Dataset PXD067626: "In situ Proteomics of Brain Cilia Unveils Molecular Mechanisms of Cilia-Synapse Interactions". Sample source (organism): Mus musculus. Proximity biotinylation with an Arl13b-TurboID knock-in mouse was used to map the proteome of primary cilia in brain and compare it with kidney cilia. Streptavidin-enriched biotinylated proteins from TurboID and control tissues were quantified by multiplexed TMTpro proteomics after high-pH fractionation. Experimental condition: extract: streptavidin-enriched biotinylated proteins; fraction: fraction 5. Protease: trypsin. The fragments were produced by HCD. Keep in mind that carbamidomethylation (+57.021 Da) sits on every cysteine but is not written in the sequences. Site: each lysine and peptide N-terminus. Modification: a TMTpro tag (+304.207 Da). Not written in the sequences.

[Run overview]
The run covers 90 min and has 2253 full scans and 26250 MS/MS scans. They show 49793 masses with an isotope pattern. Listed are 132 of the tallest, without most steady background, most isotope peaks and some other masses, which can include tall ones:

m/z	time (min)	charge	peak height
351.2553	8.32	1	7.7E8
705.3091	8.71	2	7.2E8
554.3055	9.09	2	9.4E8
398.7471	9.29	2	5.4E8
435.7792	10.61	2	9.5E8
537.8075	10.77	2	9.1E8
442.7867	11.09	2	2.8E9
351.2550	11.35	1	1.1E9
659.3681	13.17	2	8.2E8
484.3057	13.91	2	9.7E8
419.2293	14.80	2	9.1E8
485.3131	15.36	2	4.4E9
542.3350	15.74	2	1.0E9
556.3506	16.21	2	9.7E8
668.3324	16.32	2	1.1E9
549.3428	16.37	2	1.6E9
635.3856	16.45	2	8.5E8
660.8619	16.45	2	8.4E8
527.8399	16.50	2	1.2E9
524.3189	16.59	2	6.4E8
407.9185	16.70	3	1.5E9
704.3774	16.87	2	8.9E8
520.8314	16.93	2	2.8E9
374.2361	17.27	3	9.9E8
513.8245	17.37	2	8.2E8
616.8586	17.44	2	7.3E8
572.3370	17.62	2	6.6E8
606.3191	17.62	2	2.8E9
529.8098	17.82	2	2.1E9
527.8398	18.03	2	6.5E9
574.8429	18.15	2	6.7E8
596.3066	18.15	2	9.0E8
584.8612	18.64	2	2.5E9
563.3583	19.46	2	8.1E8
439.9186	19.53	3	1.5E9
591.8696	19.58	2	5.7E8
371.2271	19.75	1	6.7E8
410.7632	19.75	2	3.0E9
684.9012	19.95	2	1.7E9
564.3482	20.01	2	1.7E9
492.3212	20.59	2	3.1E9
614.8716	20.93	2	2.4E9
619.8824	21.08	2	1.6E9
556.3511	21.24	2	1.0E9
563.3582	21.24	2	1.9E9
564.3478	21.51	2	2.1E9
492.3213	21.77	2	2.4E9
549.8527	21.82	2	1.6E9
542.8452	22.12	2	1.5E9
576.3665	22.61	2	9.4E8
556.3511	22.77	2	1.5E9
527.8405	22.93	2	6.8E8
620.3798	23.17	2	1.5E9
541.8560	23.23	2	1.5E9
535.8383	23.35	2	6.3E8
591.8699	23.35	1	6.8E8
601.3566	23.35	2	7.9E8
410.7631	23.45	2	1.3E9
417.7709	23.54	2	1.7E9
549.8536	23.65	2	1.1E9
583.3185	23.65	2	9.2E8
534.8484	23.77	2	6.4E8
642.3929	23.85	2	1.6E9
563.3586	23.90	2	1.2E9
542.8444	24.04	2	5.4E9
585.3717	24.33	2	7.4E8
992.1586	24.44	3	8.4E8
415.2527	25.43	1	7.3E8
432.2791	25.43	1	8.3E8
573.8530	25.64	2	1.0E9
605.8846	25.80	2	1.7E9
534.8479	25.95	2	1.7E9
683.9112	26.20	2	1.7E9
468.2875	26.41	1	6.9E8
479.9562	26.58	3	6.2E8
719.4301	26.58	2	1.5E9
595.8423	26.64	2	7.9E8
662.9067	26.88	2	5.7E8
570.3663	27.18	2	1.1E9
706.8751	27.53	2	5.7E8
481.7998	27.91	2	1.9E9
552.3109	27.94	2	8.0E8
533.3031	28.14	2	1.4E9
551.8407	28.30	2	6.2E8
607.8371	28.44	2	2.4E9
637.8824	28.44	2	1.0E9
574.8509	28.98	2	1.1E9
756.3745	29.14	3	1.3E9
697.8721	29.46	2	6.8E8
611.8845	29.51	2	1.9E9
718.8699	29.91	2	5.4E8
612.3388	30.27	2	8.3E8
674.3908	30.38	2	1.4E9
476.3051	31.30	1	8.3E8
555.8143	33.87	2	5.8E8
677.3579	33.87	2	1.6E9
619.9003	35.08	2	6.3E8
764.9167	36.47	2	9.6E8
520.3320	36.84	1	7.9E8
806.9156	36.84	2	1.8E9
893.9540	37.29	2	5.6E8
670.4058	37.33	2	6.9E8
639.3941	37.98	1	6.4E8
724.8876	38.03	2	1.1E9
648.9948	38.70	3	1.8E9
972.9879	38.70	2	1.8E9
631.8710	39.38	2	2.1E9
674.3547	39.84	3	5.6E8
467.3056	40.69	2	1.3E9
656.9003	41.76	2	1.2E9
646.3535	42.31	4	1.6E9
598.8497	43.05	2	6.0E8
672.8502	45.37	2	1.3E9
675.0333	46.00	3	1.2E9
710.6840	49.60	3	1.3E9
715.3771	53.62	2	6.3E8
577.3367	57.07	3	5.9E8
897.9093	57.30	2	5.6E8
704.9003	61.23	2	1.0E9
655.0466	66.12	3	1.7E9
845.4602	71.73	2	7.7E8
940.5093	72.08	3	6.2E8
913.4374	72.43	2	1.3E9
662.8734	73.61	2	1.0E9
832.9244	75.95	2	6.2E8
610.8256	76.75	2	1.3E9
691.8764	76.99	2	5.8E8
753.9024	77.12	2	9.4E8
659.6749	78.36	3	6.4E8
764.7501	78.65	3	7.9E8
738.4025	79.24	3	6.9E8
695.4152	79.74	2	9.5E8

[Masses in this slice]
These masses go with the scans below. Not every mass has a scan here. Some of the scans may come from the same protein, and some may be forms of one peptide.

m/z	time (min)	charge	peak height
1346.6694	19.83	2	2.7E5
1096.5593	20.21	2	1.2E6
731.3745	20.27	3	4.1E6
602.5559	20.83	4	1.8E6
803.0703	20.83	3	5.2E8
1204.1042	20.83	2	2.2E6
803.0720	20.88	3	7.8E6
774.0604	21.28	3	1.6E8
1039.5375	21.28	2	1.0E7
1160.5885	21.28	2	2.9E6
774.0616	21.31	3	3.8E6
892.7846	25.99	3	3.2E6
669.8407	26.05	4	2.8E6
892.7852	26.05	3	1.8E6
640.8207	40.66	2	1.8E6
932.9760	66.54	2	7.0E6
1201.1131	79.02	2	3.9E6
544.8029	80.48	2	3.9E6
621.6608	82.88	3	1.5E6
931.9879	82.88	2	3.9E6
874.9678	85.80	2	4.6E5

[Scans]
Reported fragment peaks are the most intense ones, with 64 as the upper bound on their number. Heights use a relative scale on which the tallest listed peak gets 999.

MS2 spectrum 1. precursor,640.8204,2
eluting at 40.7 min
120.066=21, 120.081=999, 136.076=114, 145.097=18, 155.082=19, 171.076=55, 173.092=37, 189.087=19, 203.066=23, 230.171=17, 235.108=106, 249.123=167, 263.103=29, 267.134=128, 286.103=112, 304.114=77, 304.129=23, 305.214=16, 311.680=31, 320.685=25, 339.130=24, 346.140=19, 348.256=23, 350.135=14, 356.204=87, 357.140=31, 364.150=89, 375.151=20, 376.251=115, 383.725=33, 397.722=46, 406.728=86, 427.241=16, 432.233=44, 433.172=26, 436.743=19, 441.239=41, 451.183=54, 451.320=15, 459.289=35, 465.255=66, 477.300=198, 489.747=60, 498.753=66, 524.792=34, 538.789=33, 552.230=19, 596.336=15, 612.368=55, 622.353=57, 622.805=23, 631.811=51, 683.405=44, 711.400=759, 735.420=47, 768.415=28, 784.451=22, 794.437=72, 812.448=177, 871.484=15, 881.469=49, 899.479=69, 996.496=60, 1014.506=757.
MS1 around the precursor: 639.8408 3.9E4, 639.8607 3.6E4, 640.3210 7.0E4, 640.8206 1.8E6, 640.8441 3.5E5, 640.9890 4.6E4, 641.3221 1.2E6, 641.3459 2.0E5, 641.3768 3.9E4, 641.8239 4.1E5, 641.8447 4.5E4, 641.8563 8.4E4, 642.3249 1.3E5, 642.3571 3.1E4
Candidates:
#1 ATYATSDFT	99%
Protein: Protease 1 (P15636, Achromobacter lyticus), a common contaminant
Assigned peaks:
120.081 imm(F)
711.400 b4
1014.506 b7
477.300 b2
812.448 b5
249.123 y2-H2O
267.134 y2
376.251 b1
136.076 imm(Y)
286.103 int. TSD-H2O
235.108 int. YA
364.150 y3-H2O
304.114 int. TSD
794.437 b5-H2O
899.479 b6
996.496 b7-H2O
622.353 b3-H2O
612.368 a3
171.076 int. TS-H2O
451.183 y4-H2O
631.811 precursor-H2O^2+
881.469 b6-H2O
683.405 a4
173.092 int. AT
459.289 b2-H2O
263.103 int. DF
203.066 int. SD
348.256 a1
784.451 a5
120.066 y1
375.151 int. ATSD
189.087 int. TS
155.082 int. AT-H2O
552.230 y5-H2O
145.097 int. AT-CO
305.214 intact tag
871.484 a6
350.135 int. SDF

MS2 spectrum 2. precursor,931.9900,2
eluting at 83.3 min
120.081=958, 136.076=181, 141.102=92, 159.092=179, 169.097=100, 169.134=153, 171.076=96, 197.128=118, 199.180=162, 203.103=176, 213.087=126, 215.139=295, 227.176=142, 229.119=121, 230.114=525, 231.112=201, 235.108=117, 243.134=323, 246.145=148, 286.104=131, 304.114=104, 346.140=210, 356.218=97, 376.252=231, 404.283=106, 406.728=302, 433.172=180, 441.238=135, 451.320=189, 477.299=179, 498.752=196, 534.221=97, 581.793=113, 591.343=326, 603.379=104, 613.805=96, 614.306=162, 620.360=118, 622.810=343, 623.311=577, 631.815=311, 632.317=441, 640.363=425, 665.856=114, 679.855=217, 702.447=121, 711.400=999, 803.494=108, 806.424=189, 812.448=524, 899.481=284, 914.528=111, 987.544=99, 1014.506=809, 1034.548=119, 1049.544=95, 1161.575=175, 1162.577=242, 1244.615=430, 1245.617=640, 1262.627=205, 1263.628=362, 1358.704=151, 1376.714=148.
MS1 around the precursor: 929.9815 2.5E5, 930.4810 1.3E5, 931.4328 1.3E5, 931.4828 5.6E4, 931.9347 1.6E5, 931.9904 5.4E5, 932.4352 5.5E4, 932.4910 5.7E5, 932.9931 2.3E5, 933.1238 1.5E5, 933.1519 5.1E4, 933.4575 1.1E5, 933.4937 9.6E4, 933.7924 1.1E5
Relative to scan 1, this peptide measures about 582.34 Da heavier. The peaks in common include scan 1's b1, b2, b4, b5, b6 and b7.
Candidates:
#1 ATYATSDFTLLELN	99%
Protein: Protease 1 (P15636, Achromobacter lyticus), a common contaminant
Assigned peaks:
711.400 b4
120.081 imm(F)
1014.506 b7
1245.617 b9-H2O 13C
812.448 b5
1244.615 b9-H2O
640.363 b3
899.481 b6
1162.577 b8 13C
376.252 b1
1262.627 b9
136.076 imm(Y)
477.299 b2
1161.575 b8
246.145 y2
286.104 int. TSD-H2O
229.119 y2-NH3
304.114 int. TSD
356.218 int. LLE

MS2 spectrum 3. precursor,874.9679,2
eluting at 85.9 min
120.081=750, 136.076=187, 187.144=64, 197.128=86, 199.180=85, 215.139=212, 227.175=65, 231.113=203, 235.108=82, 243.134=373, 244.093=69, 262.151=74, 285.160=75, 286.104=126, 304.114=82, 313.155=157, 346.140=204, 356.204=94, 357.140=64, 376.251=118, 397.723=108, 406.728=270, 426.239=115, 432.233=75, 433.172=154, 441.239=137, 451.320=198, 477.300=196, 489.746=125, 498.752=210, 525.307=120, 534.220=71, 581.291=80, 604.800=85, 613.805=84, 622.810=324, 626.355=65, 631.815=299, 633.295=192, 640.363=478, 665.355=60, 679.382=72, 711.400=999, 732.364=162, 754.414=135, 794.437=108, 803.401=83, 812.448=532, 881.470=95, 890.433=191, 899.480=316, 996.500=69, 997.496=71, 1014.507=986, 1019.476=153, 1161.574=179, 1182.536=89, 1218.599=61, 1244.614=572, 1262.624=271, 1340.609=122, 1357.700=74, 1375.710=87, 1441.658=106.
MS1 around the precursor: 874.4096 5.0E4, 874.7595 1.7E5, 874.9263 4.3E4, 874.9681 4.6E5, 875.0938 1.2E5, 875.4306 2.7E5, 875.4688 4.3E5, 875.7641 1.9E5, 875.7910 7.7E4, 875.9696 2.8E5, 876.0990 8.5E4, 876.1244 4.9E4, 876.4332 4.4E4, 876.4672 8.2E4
Against scan 2, this peptide measures about 114.04 Da lighter. Recurring here: scan 2's b2, b3, b4, b5, b6, b7, b8 and b9.
Candidates:
#1 ATYATSDFTLLEL	99%
Protein: Protease 1 (P15636, Achromobacter lyticus), a common contaminant
Assigned peaks:
711.400 b4
1014.507 b7
120.081 imm(F)
1244.614 b9-H2O
812.448 b5
640.363 b3
243.134 y2-H2O
899.480 b6
1262.624 b9
215.139 int. TL
477.300 b2
136.076 imm(Y)
1161.574 b8
286.104 int. TSD-H2O
376.251 b1
794.437 b5-H2O
881.470 b6-H2O
1375.710 b10
197.128 int. TL-H2O
199.180 int. LL-CO
235.108 int. YA
304.114 int. TSD
1357.700 b10-H2O
997.496 b7-H2O 13C
996.500 b7-H2O
227.175 int. LL
187.144 int. TL-CO

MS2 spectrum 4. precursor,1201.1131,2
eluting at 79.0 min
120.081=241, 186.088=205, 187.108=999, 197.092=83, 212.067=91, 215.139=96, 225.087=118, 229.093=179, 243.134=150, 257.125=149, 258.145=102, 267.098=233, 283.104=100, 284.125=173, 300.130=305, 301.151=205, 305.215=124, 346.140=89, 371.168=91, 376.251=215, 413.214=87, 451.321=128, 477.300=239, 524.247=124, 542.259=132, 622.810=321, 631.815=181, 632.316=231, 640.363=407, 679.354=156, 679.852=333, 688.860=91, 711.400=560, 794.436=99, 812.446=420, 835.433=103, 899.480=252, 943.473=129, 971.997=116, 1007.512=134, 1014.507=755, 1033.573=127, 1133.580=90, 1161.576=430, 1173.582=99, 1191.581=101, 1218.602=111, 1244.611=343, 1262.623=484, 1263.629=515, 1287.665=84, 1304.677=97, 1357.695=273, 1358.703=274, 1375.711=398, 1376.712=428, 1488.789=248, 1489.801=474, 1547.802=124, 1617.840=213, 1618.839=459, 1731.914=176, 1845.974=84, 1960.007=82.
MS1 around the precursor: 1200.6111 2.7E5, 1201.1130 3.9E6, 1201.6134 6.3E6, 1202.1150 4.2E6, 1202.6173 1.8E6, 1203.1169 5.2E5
Relative to scan 2, the neutral mass is about 538.25 Da heavier. Recurring here: scan 2's b2, b3, b4, b5, b6, b7, b8 and b9.
Candidates:
#1 ATYATSDFTLLELNNAANPA	99%
Protein: Protease 1 (P15636, Achromobacter lyticus), a common contaminant
Assigned peaks:
187.108 y2
1014.507 b7
711.400 b4
1263.629 b9 13C
1262.623 b9
1161.576 b8
1376.712 b10 13C
812.446 b5
640.363 b3
1375.711 b10
1244.611 b9-H2O
300.130 int. NNA
1358.703 b10-H2O 13C
1357.695 b10-H2O
899.480 b6
1488.789 b11
120.081 imm(F)
477.300 b2
376.251 b1
1617.840 b12
301.151 y3
186.088 int. NA
229.093 int. NN
284.125 y3-NH3
243.134 int. LE
257.125 int. NAA
305.215 intact tag
794.436 b5-H2O
215.139 int. TL
371.168 int. NNAA
1133.580 a8
413.214 int. LNNA

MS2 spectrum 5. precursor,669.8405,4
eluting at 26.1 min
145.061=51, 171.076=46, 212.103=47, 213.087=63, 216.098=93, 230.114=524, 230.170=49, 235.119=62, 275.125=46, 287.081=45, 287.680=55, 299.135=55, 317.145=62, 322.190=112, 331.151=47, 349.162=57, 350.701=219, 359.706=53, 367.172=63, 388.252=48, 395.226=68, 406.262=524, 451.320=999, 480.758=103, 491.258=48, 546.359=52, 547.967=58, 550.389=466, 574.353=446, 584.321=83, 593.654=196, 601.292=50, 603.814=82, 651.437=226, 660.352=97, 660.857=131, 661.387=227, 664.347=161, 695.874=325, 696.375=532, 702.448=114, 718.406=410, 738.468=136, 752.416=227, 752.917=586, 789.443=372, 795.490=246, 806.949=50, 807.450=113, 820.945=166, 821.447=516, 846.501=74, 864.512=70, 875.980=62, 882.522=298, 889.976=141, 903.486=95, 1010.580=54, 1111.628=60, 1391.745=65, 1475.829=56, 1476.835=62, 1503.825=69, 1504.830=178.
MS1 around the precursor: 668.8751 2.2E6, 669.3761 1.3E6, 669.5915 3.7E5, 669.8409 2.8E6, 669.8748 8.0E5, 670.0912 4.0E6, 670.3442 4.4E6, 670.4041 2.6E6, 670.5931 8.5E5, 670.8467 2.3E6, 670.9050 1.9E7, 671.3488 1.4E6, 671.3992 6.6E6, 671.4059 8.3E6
Candidates:
#1 TPASGANGDGSMSQTQSGSTVK	99%
Protein: Protease 1 (P15636, Achromobacter lyticus), a common contaminant
Assigned peaks:
451.320 y1
230.114 int. QT
406.262 b1
550.389 y2
574.353 b3
718.406 b5
789.443 b6
882.522 y6
795.490 y5
661.387 b4
651.437 y3
738.468 y4
903.486 b7
216.098 int. SQ
864.512 y6-H2O
317.145 int. SQT
1111.628 y8
299.135 int. SQT-H2O
1010.580 y7
546.359 a3
145.061 int. SG
212.103 int. QT-H2O

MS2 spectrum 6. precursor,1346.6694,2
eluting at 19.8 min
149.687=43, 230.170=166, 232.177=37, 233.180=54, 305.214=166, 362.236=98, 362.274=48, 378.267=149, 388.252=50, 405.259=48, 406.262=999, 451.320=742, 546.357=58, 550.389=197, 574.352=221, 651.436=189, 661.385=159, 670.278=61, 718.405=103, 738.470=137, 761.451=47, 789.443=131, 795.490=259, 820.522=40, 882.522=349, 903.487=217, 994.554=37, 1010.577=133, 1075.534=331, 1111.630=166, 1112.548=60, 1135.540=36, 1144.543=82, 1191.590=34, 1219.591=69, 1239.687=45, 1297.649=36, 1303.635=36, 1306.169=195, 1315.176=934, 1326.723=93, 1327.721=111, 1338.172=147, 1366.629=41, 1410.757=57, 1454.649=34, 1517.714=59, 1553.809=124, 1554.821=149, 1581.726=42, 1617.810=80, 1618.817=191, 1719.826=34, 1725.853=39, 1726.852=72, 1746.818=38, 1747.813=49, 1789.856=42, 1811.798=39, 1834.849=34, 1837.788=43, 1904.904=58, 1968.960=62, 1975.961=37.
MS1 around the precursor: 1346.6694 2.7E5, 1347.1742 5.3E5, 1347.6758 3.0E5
Compared with scan 5, this peptide measures about 15.99 Da heavier. Recurring here: scan 5's y1, y2, y3, y4, y5, y6, y7 and y8.
Candidates:
#1 TPASGANGDGSM[Oxidation]SQTQSGSTVK	99%
Protein: Protease 1 (P15636, Achromobacter lyticus), a common contaminant
Assigned peaks:
406.262 b1
451.320 y1
882.522 y6
1075.534 b9
795.490 y5
574.352 b3
903.487 b7
550.389 y2
651.436 y3
1111.630 y8
305.214 intact tag
661.385 b4
378.267 a1
1554.821 y13-CH4SO 13C
738.470 y4
1010.577 y7
789.443 b6
1553.809 y13-CH4SO
1327.721 y10 13C
718.405 b5
1326.723 y10
1617.810 y13
1726.852 y15-CH4SO 13C
1219.591 b11
1517.714 b14-CH4SO
546.357 a3
1747.813 b16-CH4SO 13C
761.451 a6
1239.687 y9
1789.856 y15
1581.726 b14
1366.629 b12
1725.853 y15-CH4SO
1746.818 b16-CH4SO
1135.540 y21-NH3^2+
1191.590 a11

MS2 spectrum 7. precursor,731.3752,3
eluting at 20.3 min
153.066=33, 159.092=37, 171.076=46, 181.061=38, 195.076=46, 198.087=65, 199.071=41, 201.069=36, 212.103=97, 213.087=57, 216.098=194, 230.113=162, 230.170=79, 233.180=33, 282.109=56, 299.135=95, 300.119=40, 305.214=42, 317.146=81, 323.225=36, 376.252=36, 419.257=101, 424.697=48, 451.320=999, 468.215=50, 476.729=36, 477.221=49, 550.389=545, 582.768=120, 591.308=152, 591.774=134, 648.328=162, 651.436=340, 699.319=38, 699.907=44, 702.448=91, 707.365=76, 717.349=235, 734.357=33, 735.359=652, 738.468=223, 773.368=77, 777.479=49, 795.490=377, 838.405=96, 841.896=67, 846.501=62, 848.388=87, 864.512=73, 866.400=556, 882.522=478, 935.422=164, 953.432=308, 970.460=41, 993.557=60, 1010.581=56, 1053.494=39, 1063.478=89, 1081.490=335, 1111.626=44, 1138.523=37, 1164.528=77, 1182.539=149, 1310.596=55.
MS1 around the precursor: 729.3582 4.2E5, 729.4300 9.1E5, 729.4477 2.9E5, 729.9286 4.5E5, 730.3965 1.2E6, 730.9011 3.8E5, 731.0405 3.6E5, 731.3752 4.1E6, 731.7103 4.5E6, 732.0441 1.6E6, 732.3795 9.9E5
Against scan 5, this peptide measures about 484.23 Da lighter. The peaks in common include that scan's y1, y2, y3, y4, y5, y6, y7 and y8. Moved by the same mass: that scan's b7 to 419.257 (b1 here).
Candidates:
#1 NGDGSMSQTQSGSTVK	99%
Protein: Protease 1 (P15636, Achromobacter lyticus), a common contaminant
Assigned peaks:
451.320 y1
735.359 b5
866.400 b6
550.389 y2
882.522 y6
795.490 y5
651.436 y3
1081.490 b8
953.432 b7
717.349 b5-H2O
738.468 y4
216.098 int. SQ
935.422 b7-H2O
230.113 int. QT
648.328 b4
591.308 b3
1182.539 b9
419.257 b1
212.103 int. QT-H2O
838.405 a6
299.135 int. SQT-H2O
1063.478 b8-H2O
848.388 b6-H2O
317.146 int. SQT
1164.528 b9-H2O
707.365 a5
864.512 y6-H2O
198.087 int. SQ-H2O
993.557 y7-NH3
1010.581 y7
1310.596 b10
777.479 y5-H2O
1111.626 y8
305.214 intact tag
1053.494 a8

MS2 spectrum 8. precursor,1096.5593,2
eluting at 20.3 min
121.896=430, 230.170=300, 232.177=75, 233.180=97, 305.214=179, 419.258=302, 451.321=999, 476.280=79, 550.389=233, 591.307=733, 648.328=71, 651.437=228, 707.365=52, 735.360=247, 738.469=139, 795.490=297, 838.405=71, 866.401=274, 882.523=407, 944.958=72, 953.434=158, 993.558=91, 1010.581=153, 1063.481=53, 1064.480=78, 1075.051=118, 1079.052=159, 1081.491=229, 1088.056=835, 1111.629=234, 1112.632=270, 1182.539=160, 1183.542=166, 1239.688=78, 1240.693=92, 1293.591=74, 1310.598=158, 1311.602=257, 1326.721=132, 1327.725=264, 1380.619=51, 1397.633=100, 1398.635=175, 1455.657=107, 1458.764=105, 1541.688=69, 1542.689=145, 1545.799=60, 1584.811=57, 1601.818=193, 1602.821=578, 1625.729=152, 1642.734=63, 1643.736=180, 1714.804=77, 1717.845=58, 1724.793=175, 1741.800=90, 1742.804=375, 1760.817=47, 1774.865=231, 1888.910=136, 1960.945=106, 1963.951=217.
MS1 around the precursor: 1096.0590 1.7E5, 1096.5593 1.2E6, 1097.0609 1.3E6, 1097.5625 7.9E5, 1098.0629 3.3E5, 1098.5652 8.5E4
The same neutral mass as scan 7, in a different charge state and at about the same time. Recurring here: scan 7's y1, y2, y3, y4, y5, y6, y7 and y8.
Candidates:
#1 NGDGSMSQTQSGSTVK	99%
Protein: Protease 1 (P15636, Achromobacter lyticus), a common contaminant
Assigned peaks:
451.321 y1
1088.056 precursor-NH3^2+
591.307 b3
882.523 y6
419.258 b1
795.490 y5
866.401 b6
1112.632 y8 13C
735.360 b5
1111.629 y8
550.389 y2
1081.491 b8
651.437 y3
1601.818 y13
305.214 intact tag
1183.542 b9 13C
1182.539 b9
953.434 b7
1310.598 b10
1010.581 y7
738.469 y4
1326.721 y10
1397.633 b11
1240.693 y9 13C
993.558 y7-NH3
1741.800 b15
476.280 b2
1239.688 y9
838.405 a6
648.328 b4
1541.688 b13
1642.734 b14
1063.481 b8-H2O
707.365 a5

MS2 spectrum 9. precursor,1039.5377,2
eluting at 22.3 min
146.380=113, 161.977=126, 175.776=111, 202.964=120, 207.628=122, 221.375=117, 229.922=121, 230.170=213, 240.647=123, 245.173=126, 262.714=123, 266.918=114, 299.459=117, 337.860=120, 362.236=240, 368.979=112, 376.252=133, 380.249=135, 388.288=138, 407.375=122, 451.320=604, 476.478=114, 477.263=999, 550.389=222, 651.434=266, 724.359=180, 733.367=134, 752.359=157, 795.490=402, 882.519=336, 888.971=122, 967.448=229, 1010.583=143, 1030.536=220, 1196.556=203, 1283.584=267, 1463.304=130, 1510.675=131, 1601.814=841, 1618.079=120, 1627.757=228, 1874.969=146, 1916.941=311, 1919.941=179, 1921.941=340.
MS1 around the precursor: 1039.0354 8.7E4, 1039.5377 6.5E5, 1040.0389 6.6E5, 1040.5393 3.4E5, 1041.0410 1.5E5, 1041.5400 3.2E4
Compared with scan 7, this peptide measures about 114.04 Da lighter. Shared peaks include scan 7's y1, y2, y3, y5, y6 and y7. Shifted by that mass: that scan's b3 to 477.263 (b2 here), b6 to 752.359 (b5 here), b8 to 967.448 (b7 here), b10 to 1196.556 (b9 here).
Candidates:
#1 GDGSMSQTQSGSTVK	99%
Protein: Protease 1 (P15636, Achromobacter lyticus), a common contaminant
Assigned peaks:
477.263 b2
1601.814 y13
451.320 y1
795.490 y5
882.519 y6
1283.584 b10
651.434 y3
362.236 b1
967.448 b7
1627.757 b14
550.389 y2
1030.536 precursor-H2O^2+
1196.556 b9
724.359 a5
752.359 b5
1010.583 y7
1510.675 b13-H2O

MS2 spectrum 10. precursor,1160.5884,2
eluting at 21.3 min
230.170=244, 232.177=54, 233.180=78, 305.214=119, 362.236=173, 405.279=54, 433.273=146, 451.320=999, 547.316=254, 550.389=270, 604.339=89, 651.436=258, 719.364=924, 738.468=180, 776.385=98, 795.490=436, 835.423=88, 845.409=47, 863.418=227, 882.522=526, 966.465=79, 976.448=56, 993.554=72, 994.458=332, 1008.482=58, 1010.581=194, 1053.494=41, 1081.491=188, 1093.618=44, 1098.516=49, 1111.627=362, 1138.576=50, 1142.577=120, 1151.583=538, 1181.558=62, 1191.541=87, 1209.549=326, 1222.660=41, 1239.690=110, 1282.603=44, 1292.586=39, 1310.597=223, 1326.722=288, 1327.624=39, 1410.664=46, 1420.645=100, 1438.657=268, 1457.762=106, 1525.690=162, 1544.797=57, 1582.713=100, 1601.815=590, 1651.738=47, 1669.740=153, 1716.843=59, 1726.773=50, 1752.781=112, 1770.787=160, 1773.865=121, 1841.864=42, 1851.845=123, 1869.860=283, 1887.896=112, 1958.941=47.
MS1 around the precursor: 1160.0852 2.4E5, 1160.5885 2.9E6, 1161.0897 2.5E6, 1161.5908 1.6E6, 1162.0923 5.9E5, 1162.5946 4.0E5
Relative to scan 8, this peptide measures about 128.06 Da heavier. Shared peaks include scan 8's y4, y5, y6, y7, y8, y9, y10 and y13. Moved by the same mass: that scan's b1 to 547.316 (b3 here), b2 to 604.339 (b4 here), b3 to 719.364 (b5 here), b4 to 776.385 (b6 here), b5 to 863.418 (b7 here).
Candidates:
#1 GANGDGSMSQTQSGSTVK	99%
Protein: Protease 1 (P15636, Achromobacter lyticus), a common contaminant
Assigned peaks:
451.320 y1
719.364 b5
1601.815 y13
1151.583 precursor-H2O^2+
882.522 y6
795.490 y5
1111.627 y8
994.458 b8
1209.549 b10
1326.722 y10
1869.860 b17
550.389 y2
1438.657 b12
651.436 y3
547.316 b3
863.418 b7
1310.597 b11
1010.581 y7
1081.491 b9
738.468 y4
362.236 b1
1525.690 b13
1770.787 b16
1669.740 b15
433.273 b2
1851.845 b17-H2O
1773.865 y15
305.214 intact tag
1887.896 y16
1752.781 b16-H2O
1239.690 y9
1457.762 y11
1420.645 b12-H2O
1582.713 b14
776.385 b6
604.339 b4
835.423 a7
1191.541 b10-H2O
966.465 a8
993.554 y7-NH3
1181.558 a10
1716.843 y14
1544.797 y12
976.448 b8-H2O
405.279 a2
845.409 b7-H2O
1651.738 b15-H2O
1958.941 y17
1410.664 a12
1282.603 a11
1093.618 y8-H2O
1841.864 a17
1053.494 a9
1222.660 y9-NH3
1292.586 b11-H2O

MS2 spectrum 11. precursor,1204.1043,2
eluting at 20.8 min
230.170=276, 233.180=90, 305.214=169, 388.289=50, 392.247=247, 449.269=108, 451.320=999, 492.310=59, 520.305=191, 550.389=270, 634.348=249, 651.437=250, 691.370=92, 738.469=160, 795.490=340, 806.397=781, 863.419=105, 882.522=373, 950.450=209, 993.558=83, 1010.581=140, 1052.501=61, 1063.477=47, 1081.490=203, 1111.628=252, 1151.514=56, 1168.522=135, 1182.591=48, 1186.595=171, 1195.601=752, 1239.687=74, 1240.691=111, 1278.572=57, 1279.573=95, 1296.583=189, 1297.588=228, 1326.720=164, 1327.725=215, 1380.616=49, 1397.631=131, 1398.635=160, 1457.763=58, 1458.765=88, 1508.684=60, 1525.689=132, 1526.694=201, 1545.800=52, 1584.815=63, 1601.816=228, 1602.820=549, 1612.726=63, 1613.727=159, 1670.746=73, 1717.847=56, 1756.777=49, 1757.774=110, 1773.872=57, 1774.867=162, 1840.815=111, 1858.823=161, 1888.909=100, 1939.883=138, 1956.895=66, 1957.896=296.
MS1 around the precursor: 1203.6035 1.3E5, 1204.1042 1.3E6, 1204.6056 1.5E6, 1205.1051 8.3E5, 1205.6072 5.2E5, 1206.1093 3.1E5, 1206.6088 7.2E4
Compared with scan 10, this peptide measures about 87.03 Da heavier. The peaks in common include that scan's y6, y7, y8, y9, y10, y11, y13 and y15. Moved by the same mass: scan 10's b1 to 449.269 (b2 here), b2 to 520.305 (b3 here), b3 to 634.348 (b4 here), b4 to 691.370 (b5 here), b5 to 806.397 (b6 here).
Candidates:
#1 SGANGDGSMSQTQSGSTVK	99%
Protein: Protease 1 (P15636, Achromobacter lyticus), a common contaminant
Assigned peaks:
451.320 y1
806.397 b6
1195.601 precursor-NH3^2+
882.522 y6
795.490 y5
550.389 y2
1111.628 y8
651.437 y3
634.348 b4
392.247 b1
1601.816 y13
1297.588 b11 13C
1327.725 y10 13C
950.450 b8
1081.490 b9
1526.694 b13 13C
520.305 b3
1296.583 b11
305.214 intact tag
1326.720 y10
738.469 y4
1398.635 b12 13C
1010.581 y7
1168.522 b10
1525.689 b13
1397.631 b12
1240.691 y9 13C
449.269 b2
863.419 b7
691.370 b5
1458.765 y11 13C
993.558 y7-NH3
1239.687 y9
1956.895 b18
1612.726 b14
492.310 a3
1457.763 y11
1773.872 y15
1278.572 b11-H2O
1756.777 b16
1063.477 b9-H2O

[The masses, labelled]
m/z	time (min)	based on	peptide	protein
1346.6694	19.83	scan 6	TPASGANGDGSM[Oxidation]SQTQSGSTVK	Protease 1 (P15636) of Achromobacter lyticus, a contaminant
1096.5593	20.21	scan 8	NGDGSMSQTQSGSTVK	Protease 1 (P15636) of Achromobacter lyticus, a contaminant
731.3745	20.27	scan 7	NGDGSMSQTQSGSTVK	Protease 1 (P15636) of Achromobacter lyticus, a contaminant
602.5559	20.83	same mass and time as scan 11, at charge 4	SGANGDGSMSQTQSGSTVK	Protease 1 (P15636) of Achromobacter lyticus, a contaminant
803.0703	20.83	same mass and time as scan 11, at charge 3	SGANGDGSMSQTQSGSTVK	Protease 1 (P15636) of Achromobacter lyticus, a contaminant
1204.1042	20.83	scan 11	SGANGDGSMSQTQSGSTVK	Protease 1 (P15636) of Achromobacter lyticus, a contaminant
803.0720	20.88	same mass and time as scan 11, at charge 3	SGANGDGSMSQTQSGSTVK	Protease 1 (P15636) of Achromobacter lyticus, a contaminant
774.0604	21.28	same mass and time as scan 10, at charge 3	GANGDGSMSQTQSGSTVK	Protease 1 (P15636) of Achromobacter lyticus, a contaminant
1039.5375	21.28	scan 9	GDGSMSQTQSGSTVK	Protease 1 (P15636) of Achromobacter lyticus, a contaminant
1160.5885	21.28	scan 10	GANGDGSMSQTQSGSTVK	Protease 1 (P15636) of Achromobacter lyticus, a contaminant
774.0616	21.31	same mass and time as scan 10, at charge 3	GANGDGSMSQTQSGSTVK	Protease 1 (P15636) of Achromobacter lyticus, a contaminant
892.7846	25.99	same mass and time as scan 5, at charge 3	TPASGANGDGSMSQTQSGSTVK	Protease 1 (P15636) of Achromobacter lyticus, a contaminant
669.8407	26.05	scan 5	TPASGANGDGSMSQTQSGSTVK	Protease 1 (P15636) of Achromobacter lyticus, a contaminant
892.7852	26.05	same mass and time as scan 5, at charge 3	TPASGANGDGSMSQTQSGSTVK	Protease 1 (P15636) of Achromobacter lyticus, a contaminant
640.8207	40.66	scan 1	ATYATSDFT	Protease 1 (P15636) of Achromobacter lyticus, a contaminant
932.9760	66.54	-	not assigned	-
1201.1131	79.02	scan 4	ATYATSDFTLLELNNAANPA	Protease 1 (P15636) of Achromobacter lyticus, a contaminant
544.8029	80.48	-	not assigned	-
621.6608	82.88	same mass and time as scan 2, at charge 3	ATYATSDFTLLELN	Protease 1 (P15636) of Achromobacter lyticus, a contaminant
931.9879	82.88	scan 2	ATYATSDFTLLELN	Protease 1 (P15636) of Achromobacter lyticus, a contaminant
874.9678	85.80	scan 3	ATYATSDFTLLEL	Protease 1 (P15636) of Achromobacter lyticus, a contaminant

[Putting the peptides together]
- Scans 1, 2, 3, 4, 5, 6, 7, 8, 9, 10 and 11: 9 peptides of Protease 1 (P15636, Achromobacter lyticus), a common contaminant. These scans cover residues 290-331 of its 653 residues.